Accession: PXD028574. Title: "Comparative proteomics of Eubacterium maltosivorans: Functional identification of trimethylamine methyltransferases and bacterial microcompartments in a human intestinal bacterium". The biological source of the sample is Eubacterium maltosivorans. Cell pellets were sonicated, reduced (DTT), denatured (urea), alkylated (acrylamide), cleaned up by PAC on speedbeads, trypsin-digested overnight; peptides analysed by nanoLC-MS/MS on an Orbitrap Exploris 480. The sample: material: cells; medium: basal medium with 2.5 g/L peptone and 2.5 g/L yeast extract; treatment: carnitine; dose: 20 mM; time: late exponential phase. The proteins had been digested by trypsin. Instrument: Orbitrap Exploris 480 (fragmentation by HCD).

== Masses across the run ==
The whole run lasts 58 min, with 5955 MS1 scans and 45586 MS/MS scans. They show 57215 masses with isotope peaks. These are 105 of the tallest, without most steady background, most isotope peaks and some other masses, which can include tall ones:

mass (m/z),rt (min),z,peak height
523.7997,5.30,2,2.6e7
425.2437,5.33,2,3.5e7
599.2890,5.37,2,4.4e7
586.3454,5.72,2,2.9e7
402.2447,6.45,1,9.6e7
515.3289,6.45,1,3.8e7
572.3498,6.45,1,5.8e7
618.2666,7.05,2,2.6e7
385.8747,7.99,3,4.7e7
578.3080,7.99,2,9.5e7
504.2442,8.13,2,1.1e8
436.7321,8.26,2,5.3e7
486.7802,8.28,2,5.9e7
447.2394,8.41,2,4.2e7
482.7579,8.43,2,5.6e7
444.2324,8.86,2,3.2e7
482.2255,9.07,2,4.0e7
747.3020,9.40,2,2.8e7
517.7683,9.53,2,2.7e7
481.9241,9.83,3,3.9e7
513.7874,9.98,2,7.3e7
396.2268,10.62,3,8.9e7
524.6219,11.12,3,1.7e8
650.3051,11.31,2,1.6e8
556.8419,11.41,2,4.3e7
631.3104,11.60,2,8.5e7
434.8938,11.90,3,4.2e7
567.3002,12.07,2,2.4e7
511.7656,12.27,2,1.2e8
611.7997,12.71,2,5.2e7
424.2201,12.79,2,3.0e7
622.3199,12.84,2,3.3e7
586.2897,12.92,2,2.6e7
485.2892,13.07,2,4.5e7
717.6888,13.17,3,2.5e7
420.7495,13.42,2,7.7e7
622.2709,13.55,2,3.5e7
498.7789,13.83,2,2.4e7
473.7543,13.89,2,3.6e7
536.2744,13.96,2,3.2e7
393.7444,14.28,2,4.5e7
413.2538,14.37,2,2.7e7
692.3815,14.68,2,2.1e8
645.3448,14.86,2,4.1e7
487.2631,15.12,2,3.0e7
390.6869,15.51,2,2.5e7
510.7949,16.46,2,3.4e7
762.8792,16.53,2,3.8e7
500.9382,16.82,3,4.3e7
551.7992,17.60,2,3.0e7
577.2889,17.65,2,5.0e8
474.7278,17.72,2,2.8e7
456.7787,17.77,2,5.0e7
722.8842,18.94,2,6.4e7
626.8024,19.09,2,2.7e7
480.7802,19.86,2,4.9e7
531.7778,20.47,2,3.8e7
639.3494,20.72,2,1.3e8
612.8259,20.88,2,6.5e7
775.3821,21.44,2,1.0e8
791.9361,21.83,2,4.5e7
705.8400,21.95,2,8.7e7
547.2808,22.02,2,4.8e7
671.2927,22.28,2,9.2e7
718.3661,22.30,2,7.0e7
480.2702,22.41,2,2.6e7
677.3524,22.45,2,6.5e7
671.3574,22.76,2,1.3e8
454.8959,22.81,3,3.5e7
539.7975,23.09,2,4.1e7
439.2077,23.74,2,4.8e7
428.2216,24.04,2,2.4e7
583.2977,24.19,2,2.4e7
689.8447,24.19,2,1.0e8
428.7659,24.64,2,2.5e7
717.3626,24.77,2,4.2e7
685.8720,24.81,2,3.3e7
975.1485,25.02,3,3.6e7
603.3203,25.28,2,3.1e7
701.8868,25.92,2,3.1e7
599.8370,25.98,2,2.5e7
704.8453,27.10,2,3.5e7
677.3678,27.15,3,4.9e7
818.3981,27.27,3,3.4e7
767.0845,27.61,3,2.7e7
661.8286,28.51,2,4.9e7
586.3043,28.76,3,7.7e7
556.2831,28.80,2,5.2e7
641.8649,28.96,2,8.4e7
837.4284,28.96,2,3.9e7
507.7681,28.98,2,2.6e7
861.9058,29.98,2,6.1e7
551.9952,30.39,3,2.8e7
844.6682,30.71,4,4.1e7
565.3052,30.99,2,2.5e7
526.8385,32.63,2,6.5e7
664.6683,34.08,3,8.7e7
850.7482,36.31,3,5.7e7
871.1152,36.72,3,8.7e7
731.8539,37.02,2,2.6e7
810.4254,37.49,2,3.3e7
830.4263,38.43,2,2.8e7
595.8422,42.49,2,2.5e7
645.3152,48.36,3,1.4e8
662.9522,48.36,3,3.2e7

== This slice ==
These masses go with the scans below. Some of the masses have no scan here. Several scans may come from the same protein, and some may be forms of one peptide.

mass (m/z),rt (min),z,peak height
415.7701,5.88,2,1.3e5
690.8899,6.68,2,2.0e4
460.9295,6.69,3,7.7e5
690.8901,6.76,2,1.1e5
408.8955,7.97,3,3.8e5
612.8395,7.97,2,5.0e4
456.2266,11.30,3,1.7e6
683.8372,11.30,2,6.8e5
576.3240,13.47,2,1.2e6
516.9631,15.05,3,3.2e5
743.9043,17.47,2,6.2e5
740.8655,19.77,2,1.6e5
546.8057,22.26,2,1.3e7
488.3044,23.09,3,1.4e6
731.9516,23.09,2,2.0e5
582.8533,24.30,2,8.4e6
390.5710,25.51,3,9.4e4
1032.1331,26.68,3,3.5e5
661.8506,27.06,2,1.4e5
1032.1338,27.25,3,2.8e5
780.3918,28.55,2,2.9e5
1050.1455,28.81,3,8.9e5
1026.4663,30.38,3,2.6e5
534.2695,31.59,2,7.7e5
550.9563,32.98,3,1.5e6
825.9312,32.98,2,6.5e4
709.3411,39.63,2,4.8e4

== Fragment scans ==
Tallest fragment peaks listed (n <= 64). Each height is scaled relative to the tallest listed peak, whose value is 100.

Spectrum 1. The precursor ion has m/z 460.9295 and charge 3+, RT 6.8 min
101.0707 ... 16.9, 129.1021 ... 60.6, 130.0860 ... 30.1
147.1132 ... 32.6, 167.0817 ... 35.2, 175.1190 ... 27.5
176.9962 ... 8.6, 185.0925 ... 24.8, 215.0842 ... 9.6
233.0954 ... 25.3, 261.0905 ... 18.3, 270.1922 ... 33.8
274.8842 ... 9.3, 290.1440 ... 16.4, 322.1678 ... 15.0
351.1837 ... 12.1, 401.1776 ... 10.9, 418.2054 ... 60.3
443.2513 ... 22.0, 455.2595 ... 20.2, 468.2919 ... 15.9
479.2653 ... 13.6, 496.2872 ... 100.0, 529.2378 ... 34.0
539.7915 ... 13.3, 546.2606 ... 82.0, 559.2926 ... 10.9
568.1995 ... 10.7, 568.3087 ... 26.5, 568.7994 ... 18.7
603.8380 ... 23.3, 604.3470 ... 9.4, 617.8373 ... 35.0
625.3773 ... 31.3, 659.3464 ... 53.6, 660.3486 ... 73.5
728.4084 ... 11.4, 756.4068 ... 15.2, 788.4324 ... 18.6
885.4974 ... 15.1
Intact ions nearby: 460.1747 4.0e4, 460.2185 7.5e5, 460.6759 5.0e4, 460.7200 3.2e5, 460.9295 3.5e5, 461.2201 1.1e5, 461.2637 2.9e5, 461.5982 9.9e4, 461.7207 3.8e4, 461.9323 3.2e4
First choice: RLPEPYKGHGVK
Confidence: 0.99
Peak identities: 147.11: y(1), 625.38: y(6), 788.43: y(7), 885.50: y(8), 443.25: y(8)++, 270.19: b(2), 496.29: b(4), 756.41: b(6), 539.79: b(9)++, 568.31: b(10)++, 617.84: b(11)++, 129.10: y(1)-H2O, 130.09: y(1)-NH3, 603.84: y(11)-H2O++, 175.12: b(3)-H2O++, 479.27: b(4)-NH3, 559.29: b(10)-H2O++, 468.29: a(4), 728.41: a(6), 455.26: precursor-NH3+++

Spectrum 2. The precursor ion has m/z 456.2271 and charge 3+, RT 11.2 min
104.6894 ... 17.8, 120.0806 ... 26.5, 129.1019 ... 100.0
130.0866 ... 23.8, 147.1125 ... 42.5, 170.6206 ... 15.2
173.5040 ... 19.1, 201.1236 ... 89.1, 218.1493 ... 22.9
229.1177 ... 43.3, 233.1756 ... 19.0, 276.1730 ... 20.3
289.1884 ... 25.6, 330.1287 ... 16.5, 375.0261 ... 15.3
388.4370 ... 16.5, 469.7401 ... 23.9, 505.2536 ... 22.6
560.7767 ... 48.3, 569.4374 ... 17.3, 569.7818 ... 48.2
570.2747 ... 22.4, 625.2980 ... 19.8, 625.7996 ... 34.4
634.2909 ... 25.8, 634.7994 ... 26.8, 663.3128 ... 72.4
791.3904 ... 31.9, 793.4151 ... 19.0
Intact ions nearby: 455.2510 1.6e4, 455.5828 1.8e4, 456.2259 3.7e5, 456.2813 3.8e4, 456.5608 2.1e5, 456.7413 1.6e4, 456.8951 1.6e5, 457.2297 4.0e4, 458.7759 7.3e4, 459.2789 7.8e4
First choice: VEEAFKDQMAAK
Confidence: 0.99
Peak identities: 147.11: y(1), 218.15: y(2), 289.19: y(3), 663.31: y(6), 469.74: y(8)++, 505.25: y(9)++, 569.78: y(10)++, 229.12: b(2), 129.10: y(1)-H2O, 130.09: y(1)-NH3, 560.78: y(10)-H2O++, 625.30: y(11)-H2O++, 201.12: a(2), 330.13: int(EEA), 120.08: immonium F

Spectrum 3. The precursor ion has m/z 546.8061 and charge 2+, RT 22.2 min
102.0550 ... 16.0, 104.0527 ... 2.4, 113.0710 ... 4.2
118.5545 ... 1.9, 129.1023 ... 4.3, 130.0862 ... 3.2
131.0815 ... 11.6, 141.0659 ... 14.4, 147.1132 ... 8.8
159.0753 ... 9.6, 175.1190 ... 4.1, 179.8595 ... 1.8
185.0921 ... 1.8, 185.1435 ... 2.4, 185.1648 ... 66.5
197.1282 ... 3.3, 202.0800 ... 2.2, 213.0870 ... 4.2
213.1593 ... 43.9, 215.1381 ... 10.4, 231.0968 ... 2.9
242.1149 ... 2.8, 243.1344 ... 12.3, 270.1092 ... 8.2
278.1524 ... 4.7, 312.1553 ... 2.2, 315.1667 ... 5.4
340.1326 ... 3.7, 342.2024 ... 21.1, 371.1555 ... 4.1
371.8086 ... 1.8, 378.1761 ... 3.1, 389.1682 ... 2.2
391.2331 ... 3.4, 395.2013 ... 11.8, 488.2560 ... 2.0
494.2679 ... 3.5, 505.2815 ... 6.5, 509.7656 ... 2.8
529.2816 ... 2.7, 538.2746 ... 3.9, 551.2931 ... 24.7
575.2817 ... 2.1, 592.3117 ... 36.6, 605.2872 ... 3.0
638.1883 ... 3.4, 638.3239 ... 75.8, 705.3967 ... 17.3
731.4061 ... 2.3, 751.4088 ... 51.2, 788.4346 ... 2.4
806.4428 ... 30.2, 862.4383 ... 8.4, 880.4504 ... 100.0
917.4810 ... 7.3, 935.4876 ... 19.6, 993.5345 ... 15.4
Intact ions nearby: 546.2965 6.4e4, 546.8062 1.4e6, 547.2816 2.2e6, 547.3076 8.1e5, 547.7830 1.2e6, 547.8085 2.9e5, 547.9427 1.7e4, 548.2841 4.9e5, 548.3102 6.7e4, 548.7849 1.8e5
First choice: VLEISGVGYR
Confidence: 0.99
Peak identities: 175.12: y(1), 395.20: y(3), 494.27: y(4), 551.29: y(5), 638.32: y(6), 751.41: y(7), 880.45: y(8), 993.53: y(9), 213.16: b(2), 342.20: b(3), 378.18: y(3)-NH3, 862.44: y(8)-H2O, 185.16: a(2), 215.14: int(LE-CO), 243.13: int(LE), 102.06: immonium E
Another precursor seems to contribute: GTETLSNLMK (2+, m/z 547.28): 147.11: y(1), 159.08: b(2), 278.15: y(2), 389.17: b(4), 505.28: y(4), 592.31: y(5), 705.40: y(6), 806.44: y(7), 935.49: y(8)

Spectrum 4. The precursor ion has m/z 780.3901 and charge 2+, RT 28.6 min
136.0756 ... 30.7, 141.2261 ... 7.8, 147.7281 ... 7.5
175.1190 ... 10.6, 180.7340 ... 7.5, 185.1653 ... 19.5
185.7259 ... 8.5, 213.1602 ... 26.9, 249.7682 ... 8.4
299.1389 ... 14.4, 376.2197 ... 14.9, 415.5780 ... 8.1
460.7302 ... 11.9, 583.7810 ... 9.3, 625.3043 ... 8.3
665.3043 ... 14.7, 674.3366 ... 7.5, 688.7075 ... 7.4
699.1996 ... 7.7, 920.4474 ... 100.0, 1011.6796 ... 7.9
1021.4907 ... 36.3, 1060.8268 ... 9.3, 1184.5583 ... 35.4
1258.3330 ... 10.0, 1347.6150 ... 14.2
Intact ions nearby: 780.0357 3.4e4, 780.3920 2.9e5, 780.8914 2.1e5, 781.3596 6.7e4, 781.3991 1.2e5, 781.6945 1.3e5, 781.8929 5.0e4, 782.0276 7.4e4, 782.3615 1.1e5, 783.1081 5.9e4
First choice: LVYYTPTFDDAVR
Confidence: 0.90
Peak identities: 175.12: y(1), 920.45: y(8), 460.73: y(8)++, 1021.49: y(9), 1184.56: y(10), 1347.62: y(11), 213.16: b(2), 376.22: b(3), 583.78: y(10)-H2O++, 665.30: y(11)-H2O++, 185.17: a(2), 136.08: immonium Y

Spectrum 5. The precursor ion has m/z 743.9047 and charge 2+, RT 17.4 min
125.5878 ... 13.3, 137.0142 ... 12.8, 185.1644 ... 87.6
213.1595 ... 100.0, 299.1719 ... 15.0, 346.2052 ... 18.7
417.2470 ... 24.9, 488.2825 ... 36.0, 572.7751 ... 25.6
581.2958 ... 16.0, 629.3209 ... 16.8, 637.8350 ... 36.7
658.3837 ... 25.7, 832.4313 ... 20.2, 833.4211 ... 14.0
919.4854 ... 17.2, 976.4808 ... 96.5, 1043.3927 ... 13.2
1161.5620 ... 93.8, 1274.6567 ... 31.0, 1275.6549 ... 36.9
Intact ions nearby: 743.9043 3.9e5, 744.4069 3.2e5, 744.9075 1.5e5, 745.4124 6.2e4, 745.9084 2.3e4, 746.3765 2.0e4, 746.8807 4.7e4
First choice: VIIGQGSC[Propionamide]GIAAGAAK
Confidence: 0.90
Peak identities: 346.21: y(4), 417.25: y(5), 488.28: y(6), 658.38: y(8), 832.43: y(9), 976.48: y(11), 1161.56: y(13), 581.30: y(13)++, 1274.66: y(14), 637.84: y(14)++, 213.16: b(2), 572.78: y(13)-NH3++, 629.32: y(14)-NH3++, 185.16: a(2), 299.17: int(IGQ), 1275.65: y(14) M+1

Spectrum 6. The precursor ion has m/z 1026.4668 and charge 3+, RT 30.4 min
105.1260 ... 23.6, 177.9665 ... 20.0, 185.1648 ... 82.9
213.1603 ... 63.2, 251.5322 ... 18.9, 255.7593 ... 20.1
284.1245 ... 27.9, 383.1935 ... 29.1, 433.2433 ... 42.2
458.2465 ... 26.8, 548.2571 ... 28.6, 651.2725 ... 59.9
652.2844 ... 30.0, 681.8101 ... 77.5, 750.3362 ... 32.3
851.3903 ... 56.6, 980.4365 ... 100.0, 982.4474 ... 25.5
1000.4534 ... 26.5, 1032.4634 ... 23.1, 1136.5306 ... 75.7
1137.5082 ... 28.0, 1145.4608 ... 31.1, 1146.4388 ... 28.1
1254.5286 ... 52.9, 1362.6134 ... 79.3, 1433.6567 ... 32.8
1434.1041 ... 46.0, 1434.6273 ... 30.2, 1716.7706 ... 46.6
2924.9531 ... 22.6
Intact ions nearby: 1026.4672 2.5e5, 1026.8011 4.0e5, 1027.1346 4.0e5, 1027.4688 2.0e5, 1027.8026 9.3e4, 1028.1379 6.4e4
First choice: LVMNLGYSHPVEMEDPEGVETVCDGQTK
Confidence: 0.90
Peak identities: 433.24: y(4), 548.26: y(5), 651.27: y(6), 750.34: y(7), 851.39: y(8), 980.44: y(9), 1136.53: y(11), 1362.61: y(13), 681.81: y(13)++, 213.16: b(2), 458.25: b(4), 185.16: a(2), 284.12: int(PEG), 383.19: int(PEGV)

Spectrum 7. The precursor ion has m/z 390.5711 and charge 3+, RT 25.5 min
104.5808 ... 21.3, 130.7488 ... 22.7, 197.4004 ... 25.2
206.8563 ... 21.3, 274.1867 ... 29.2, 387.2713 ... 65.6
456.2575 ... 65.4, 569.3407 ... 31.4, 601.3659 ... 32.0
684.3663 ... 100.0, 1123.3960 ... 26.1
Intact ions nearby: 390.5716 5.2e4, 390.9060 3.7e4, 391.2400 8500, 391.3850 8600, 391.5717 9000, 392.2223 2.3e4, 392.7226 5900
First choice: RLEGLDVLVR
Confidence: 0.99
Peak identities: 274.19: y(2), 387.27: y(3), 601.37: y(5), 456.26: b(4), 569.34: b(5), 684.37: b(6)

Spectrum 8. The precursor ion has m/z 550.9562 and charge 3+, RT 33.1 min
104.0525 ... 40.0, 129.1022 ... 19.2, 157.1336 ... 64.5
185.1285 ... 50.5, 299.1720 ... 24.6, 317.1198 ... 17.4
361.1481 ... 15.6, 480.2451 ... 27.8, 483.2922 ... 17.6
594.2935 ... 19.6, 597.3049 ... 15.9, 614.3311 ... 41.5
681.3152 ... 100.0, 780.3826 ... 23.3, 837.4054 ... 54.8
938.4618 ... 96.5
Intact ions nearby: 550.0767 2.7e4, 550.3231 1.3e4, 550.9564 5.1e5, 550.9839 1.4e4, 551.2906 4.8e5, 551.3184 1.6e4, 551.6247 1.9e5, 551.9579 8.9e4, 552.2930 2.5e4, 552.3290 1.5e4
First choice: ALIANMVTGVSNGFEK
Confidence: 0.99
Peak identities: 480.25: y(4), 594.29: y(5), 681.32: y(6), 780.38: y(7), 837.41: y(8), 938.46: y(9), 185.13: b(2), 483.29: b(5), 614.33: b(6), 129.10: y(1)-H2O, 597.30: b(6)-NH3, 157.13: a(2), 299.17: int(IAN), 104.05: immonium M

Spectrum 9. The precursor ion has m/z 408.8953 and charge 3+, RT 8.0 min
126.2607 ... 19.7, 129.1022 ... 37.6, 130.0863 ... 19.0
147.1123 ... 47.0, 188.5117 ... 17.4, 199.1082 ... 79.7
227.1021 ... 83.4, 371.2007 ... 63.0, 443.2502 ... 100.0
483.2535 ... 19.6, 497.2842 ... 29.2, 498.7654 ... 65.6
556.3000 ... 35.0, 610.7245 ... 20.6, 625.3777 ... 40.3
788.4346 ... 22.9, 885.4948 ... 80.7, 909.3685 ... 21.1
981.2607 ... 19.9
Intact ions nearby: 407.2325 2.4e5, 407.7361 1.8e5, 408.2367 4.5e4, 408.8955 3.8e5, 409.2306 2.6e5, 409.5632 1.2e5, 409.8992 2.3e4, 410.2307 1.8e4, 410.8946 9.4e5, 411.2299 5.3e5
Compared with scan 1, this peptide measures about 156.10 Da lighter. The peaks in common include that scan's y(1), y(6), y(7), y(8) and y(8)++.
First choice: LPEPYKGHGVK
Confidence: 0.99
Peak identities: 147.11: y(1), 497.28: y(5), 625.38: y(6), 788.43: y(7), 885.49: y(8), 443.25: y(8)++, 556.30: y(10)++, 371.20: y(10)+++, 129.10: y(1)-H2O, 130.09: y(1)-NH3, 498.77: y(9)-H2O++, 199.11: int(PE-CO), 227.10: int(PE)

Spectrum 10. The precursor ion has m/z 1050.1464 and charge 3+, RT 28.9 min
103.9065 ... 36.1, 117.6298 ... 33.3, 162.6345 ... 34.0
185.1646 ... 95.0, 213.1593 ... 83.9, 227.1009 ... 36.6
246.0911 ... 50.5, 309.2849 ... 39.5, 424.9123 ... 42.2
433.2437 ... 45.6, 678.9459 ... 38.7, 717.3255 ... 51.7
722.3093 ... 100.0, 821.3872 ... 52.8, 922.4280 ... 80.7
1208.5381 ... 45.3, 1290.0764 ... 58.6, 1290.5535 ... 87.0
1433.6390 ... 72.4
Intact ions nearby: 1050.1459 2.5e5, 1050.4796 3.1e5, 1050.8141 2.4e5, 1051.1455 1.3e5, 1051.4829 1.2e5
First choice: LVMNLGYSHPVEMEDPEGVETVC[Propionamide]DGQTK
Confidence: 0.40
Peak identities: 433.24: y(4), 722.31: y(6), 821.39: y(7), 922.43: y(8), 1433.64: y(13), 717.33: y(13)++, 213.16: b(2), 185.16: a(2), 227.10: int(PE), 246.09: int(MN)

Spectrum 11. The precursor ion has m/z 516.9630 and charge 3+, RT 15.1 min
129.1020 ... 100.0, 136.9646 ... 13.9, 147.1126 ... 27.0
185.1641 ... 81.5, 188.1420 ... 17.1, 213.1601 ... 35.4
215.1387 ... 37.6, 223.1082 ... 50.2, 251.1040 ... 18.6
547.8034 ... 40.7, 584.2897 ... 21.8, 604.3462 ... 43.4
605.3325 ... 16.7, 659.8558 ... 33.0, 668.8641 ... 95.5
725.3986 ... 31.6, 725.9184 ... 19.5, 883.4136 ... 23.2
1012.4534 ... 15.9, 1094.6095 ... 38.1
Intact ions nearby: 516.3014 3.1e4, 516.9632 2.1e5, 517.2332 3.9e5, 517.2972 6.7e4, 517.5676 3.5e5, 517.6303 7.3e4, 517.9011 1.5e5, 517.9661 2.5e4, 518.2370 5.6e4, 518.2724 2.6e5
First choice: VLEISGVGYRAEKK
Confidence: 0.90
Peak identities: 147.11: y(1), 1094.61: y(10), 547.80: y(10)++, 604.35: y(11)++, 668.86: y(12)++, 725.40: y(13)++, 213.16: b(2), 129.10: y(1)-H2O, 659.86: y(12)-H2O++, 185.16: a(2)

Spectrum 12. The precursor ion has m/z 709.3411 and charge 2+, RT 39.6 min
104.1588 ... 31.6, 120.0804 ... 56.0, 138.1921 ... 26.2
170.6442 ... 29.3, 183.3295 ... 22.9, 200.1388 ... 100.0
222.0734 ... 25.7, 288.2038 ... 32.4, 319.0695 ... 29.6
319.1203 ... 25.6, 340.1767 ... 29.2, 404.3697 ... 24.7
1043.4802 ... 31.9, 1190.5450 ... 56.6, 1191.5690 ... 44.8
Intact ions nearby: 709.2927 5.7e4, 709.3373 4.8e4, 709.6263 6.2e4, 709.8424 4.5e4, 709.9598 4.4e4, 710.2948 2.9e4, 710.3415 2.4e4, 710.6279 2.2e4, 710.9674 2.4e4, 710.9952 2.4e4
First choice: NIFGSDFSFDLR
Confidence: 0.90
Peak identities: 288.20: y(2), 1043.48: y(9), 1190.55: y(10), 200.14: a(2), 120.08: immonium F

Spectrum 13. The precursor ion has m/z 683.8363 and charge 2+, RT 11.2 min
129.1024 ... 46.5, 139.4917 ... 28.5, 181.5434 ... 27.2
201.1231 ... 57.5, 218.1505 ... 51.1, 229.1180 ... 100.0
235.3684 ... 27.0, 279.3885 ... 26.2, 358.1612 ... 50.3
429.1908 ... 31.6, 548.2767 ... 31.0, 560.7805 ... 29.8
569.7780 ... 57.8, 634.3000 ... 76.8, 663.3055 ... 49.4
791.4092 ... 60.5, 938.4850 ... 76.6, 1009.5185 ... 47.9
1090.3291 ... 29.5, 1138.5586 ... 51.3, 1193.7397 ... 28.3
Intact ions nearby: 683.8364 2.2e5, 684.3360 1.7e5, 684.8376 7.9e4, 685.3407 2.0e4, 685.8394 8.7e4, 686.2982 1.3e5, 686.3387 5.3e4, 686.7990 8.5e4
Same neutral mass as scan 2, at another charge and at about the same time. Recurring here: that scan's b(2), y(2), y(6) and y(10)++.
First choice: VEEAFKDQMAAK
Confidence: 0.99
Peak identities: 218.15: y(2), 548.28: y(5), 663.31: y(6), 791.41: y(7), 938.49: y(8), 1009.52: y(9), 1138.56: y(10), 569.78: y(10)++, 634.30: y(11)++, 229.12: b(2), 358.16: b(3), 429.19: b(4), 129.10: y(1)-H2O, 560.78: y(10)-H2O++, 201.12: a(2)

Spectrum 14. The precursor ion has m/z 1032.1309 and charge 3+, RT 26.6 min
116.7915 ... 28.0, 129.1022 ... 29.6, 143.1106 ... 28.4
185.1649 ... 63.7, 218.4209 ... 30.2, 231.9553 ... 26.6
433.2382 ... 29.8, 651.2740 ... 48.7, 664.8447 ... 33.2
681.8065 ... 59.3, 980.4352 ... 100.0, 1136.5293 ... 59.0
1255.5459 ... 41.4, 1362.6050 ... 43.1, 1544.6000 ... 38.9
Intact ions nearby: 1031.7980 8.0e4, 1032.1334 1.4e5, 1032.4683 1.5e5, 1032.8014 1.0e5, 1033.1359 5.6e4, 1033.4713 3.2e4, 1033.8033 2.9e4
First choice: LVM[Oxidation]NLGYSHPVEMEDPEGVETVCDGQTK with an M+1 precursor
Confidence: 0.30
Runners-up: LVMNLGYSHPVEM[Oxidation]EDPEGVETVCDGQTK with an M+1 precursor [0.25]; LVM[Oxidation]N[Deamidated]LGYSHPVEMEDPEGVETVCDGQTK [0.05]
Peak identities, assuming the first: 433.24: y(4), 651.27: y(6), 980.44: y(9), 1136.53: y(11), 1362.61: y(13), 681.81: y(13)++, 129.10: y(1)-H2O, 185.16: a(2)

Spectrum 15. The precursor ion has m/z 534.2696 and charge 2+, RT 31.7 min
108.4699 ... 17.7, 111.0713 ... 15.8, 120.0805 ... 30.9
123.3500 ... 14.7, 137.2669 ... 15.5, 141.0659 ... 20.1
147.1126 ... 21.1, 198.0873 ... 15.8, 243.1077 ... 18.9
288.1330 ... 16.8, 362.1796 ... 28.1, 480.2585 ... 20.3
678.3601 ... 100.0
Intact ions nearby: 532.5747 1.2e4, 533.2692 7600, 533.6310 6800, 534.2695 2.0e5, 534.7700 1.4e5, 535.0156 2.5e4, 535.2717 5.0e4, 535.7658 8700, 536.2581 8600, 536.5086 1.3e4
First choice: GGAGFPTWFK
Confidence: 0.90
Peak identities: 147.11: y(1), 480.26: y(3), 678.36: y(5), 243.11: b(4), 288.13: int(TW), 120.08: immonium F

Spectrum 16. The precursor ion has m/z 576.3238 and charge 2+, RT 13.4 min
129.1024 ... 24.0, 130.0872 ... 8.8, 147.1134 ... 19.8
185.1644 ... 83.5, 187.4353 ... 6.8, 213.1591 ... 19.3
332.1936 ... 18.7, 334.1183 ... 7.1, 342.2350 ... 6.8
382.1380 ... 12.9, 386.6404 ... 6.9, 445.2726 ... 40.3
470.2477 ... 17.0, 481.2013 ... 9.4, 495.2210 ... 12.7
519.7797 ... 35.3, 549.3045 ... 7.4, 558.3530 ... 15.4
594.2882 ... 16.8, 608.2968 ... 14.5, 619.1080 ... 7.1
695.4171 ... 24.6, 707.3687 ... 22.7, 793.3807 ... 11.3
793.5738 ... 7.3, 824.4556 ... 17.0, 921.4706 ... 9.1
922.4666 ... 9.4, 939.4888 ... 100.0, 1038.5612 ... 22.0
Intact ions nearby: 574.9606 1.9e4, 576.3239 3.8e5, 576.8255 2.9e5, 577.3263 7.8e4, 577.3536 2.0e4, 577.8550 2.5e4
First choice: IVDEHILGQK
Confidence: 0.99
Peak identities: 147.11: y(1), 332.19: y(3), 445.27: y(4), 558.35: y(5), 695.42: y(6), 824.46: y(7), 939.49: y(8), 470.25: y(8)++, 1038.56: y(9), 519.78: y(9)++, 213.16: b(2), 594.29: b(5), 707.37: b(6), 129.10: y(1)-H2O, 130.09: y(1)-NH3, 921.47: y(8)-H2O, 922.47: y(8)-NH3, 185.16: a(2), 481.20: int(VDEH), 495.22: int(DEHI)

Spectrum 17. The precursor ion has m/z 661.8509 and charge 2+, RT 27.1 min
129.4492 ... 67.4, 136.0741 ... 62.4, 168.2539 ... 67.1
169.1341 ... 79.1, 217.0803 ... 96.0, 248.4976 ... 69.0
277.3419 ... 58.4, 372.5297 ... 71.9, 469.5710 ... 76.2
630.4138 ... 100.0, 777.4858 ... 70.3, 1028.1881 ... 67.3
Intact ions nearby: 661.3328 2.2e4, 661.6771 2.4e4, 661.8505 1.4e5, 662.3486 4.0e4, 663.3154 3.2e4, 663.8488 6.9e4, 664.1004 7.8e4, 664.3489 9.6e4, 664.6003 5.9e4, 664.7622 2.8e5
First choice: TDNTNFALLVSK
Confidence: 0.90
Peak identities: 630.41: y(6), 777.49: y(7), 217.08: b(2)

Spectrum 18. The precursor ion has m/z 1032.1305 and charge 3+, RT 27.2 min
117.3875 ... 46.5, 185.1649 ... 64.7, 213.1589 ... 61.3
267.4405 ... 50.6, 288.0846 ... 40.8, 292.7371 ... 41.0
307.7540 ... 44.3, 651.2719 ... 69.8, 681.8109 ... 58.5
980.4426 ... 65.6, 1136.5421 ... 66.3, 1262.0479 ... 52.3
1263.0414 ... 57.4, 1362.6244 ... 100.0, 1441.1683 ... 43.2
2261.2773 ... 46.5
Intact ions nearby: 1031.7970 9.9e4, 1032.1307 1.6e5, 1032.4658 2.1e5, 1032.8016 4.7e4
First choice: LVMNLGYSHPVEM[Oxidation]EDPEGVETVCDGQTK with an M+1 precursor
Confidence: 0.40
Runners-up: LVMN[Deamidated]LGYSHPVEM[Oxidation]EDPEGVETVCDGQTK [0.15]
Peak identities, assuming the first: 651.27: y(6), 980.44: y(9), 1136.54: y(11), 1362.62: y(13), 681.81: y(13)++, 1262.05: y(23)++, 213.16: b(2), 185.16: a(2)

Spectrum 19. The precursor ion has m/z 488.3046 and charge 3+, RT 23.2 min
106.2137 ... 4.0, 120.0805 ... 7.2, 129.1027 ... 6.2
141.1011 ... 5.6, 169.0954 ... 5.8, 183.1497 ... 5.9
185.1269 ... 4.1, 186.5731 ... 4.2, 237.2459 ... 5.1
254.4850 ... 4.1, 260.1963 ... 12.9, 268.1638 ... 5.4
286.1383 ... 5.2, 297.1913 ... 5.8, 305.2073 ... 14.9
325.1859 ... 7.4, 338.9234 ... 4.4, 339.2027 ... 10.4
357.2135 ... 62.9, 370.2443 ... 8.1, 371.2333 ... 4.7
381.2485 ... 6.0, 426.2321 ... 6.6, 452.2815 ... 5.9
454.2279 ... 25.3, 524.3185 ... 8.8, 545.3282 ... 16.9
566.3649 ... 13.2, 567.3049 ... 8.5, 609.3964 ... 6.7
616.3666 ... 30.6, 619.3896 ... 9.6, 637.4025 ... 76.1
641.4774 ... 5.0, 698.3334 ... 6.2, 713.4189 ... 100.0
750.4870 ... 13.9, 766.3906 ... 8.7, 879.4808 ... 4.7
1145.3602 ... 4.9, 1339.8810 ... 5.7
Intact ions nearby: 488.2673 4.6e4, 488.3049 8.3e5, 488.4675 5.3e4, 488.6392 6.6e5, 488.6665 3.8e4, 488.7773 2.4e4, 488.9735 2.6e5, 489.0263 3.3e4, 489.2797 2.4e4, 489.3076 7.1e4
First choice: IGKAPVAIPAGVEIK
Confidence: 0.99
Peak identities: 260.20: y(2), 545.33: y(5), 616.37: y(6), 713.42: y(7), 357.21: y(7)++, 370.24: b(4), 566.36: b(6), 637.40: b(7), 750.49: b(8), 129.10: y(1)-H2O, 141.10: b(3)-H2O++, 619.39: b(7)-H2O, 169.10: int(AP), 185.13: int(AI), 268.16: int(APV), 286.14: int(GVE), 297.19: int(KAP), 325.19: int(PAGV), 339.20: int(APVA), 381.25: int(PVAI), 454.23: int(PAGVE)

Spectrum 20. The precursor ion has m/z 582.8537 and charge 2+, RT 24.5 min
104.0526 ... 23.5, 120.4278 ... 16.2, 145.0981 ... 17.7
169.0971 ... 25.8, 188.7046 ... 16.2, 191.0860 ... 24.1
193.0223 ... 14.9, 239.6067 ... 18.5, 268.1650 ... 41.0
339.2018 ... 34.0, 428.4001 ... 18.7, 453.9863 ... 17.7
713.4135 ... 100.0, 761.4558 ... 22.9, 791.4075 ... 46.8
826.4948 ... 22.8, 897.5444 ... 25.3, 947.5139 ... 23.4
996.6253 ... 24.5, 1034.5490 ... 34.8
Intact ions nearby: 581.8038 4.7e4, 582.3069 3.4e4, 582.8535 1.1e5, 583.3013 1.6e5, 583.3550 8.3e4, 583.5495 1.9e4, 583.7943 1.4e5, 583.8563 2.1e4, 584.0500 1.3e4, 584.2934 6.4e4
Compared with scan 19, the neutral mass is about 298.20 Da lighter. Recurring here: that scan's y(7). Moved by the same mass: scan 19's b(6) to 268.17 (b(3) here), b(7) to 339.20 (b(4) here).
First choice: APVAIPAGVEIK
Confidence: 0.90
Peak identities: 713.41: y(7), 826.49: y(8), 897.54: y(9), 996.63: y(10), 169.10: b(2), 268.17: b(3), 339.20: b(4)

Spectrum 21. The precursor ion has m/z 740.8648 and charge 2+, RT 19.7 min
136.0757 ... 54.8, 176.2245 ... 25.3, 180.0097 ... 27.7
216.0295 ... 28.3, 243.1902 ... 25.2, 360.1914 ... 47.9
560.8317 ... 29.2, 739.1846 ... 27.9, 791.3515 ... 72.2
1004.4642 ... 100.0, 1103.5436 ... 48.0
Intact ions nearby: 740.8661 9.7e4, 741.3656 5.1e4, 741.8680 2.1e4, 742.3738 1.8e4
First choice: ITYVNVDTGDVER
Confidence: 0.90
Peak identities: 791.35: y(7), 1004.46: y(9), 1103.54: y(10), 360.19: b(3)-H2O, 136.08: immonium Y

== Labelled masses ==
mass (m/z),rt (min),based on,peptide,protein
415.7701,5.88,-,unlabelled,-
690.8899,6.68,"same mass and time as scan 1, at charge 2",RLPEPYKGHGVK,rplF
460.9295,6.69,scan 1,RLPEPYKGHGVK,rplF
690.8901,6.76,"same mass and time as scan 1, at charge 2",RLPEPYKGHGVK,rplF
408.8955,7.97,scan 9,LPEPYKGHGVK,rplF
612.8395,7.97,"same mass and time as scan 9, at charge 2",LPEPYKGHGVK,rplF
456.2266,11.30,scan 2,VEEAFKDQMAAK,NADH-quinone oxidoreductase subunit NuoF (A0A4P9C6A1)
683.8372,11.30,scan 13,VEEAFKDQMAAK,NADH-quinone oxidoreductase subunit NuoF (A0A4P9C6A1)
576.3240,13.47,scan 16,IVDEHILGQK,NADH-quinone oxidoreductase subunit NuoF (A0A4P9C6A1)
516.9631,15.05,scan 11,VLEISGVGYRAEKK,rplF
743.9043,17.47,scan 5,VIIGQGSC[Propionamide]GIAAGAAK,NADH-quinone oxidoreductase subunit NuoF (A0A4P9C6A1)
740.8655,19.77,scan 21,ITYVNVDTGDVER,NADH-quinone oxidoreductase subunit NuoF (A0A4P9C6A1)
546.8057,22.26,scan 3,VLEISGVGYR,rplF
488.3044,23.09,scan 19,IGKAPVAIPAGVEIK,rplF
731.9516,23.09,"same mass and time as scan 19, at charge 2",IGKAPVAIPAGVEIK,rplF
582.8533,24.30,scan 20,APVAIPAGVEIK,rplF
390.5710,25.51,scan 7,RLEGLDVLVR,phosphoenolpyruvate--glycerone phosphotransferase (A0A4P9C8Z4)
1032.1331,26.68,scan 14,LVM[Oxidation]NLGYSHPVEMEDPEGVETVCDGQTK with an M+1 precursor (only a guess),"rplF, if the peptide is right"
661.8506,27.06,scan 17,TDNTNFALLVSK,FAD-dependent oxidoreductase (A0A4P9C9P2)
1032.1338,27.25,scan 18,LVMNLGYSHPVEM[Oxidation]EDPEGVETVCDGQTK with an M+1 precursor (only a guess),"rplF, if the peptide is right"
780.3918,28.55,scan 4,LVYYTPTFDDAVR,FAD-dependent oxidoreductase (A0A4P9C9P2)
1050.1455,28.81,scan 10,LVMNLGYSHPVEMEDPEGVETVC[Propionamide]DGQTK (only a guess),"rplF, if the peptide is right"
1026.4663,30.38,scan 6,LVMNLGYSHPVEMEDPEGVETVCDGQTK,rplF
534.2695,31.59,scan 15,GGAGFPTWFK,NADH-quinone oxidoreductase subunit NuoF (A0A4P9C6A1)
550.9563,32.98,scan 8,ALIANMVTGVSNGFEK,rplF
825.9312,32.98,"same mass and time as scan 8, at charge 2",ALIANMVTGVSNGFEK,rplF
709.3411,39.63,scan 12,NIFGSDFSFDLR,NADH-quinone oxidoreductase subunit NuoF (A0A4P9C6A1)

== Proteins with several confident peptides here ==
- Scans 1, 3, 6, 8, 9, 11, 19 and 20: 8 peptides of Large ribosomal subunit protein uL6 (rplF, A0A4P9C8I4). These scans cover residues 4-18, 70-99, 103-130 and 152-163 of its 177 residues. Scans 10, 14 and 18 may belong here too.
- Scans 2, 5, 12, 13, 15, 16 and 21: 6 peptides of NADH-quinone oxidoreductase subunit NuoF (CPZ25_006595, A0A4P9C6A1). These scans cover residues 6-33, 64-86, 157-166 and 252-263 of its 586 residues.
- Scans 4 and 17: 2 peptides of FAD-dependent oxidoreductase (CPZ25_013115, A0A4P9C9P2). These scans cover residues 253-265 and 299-310 of its 461 residues.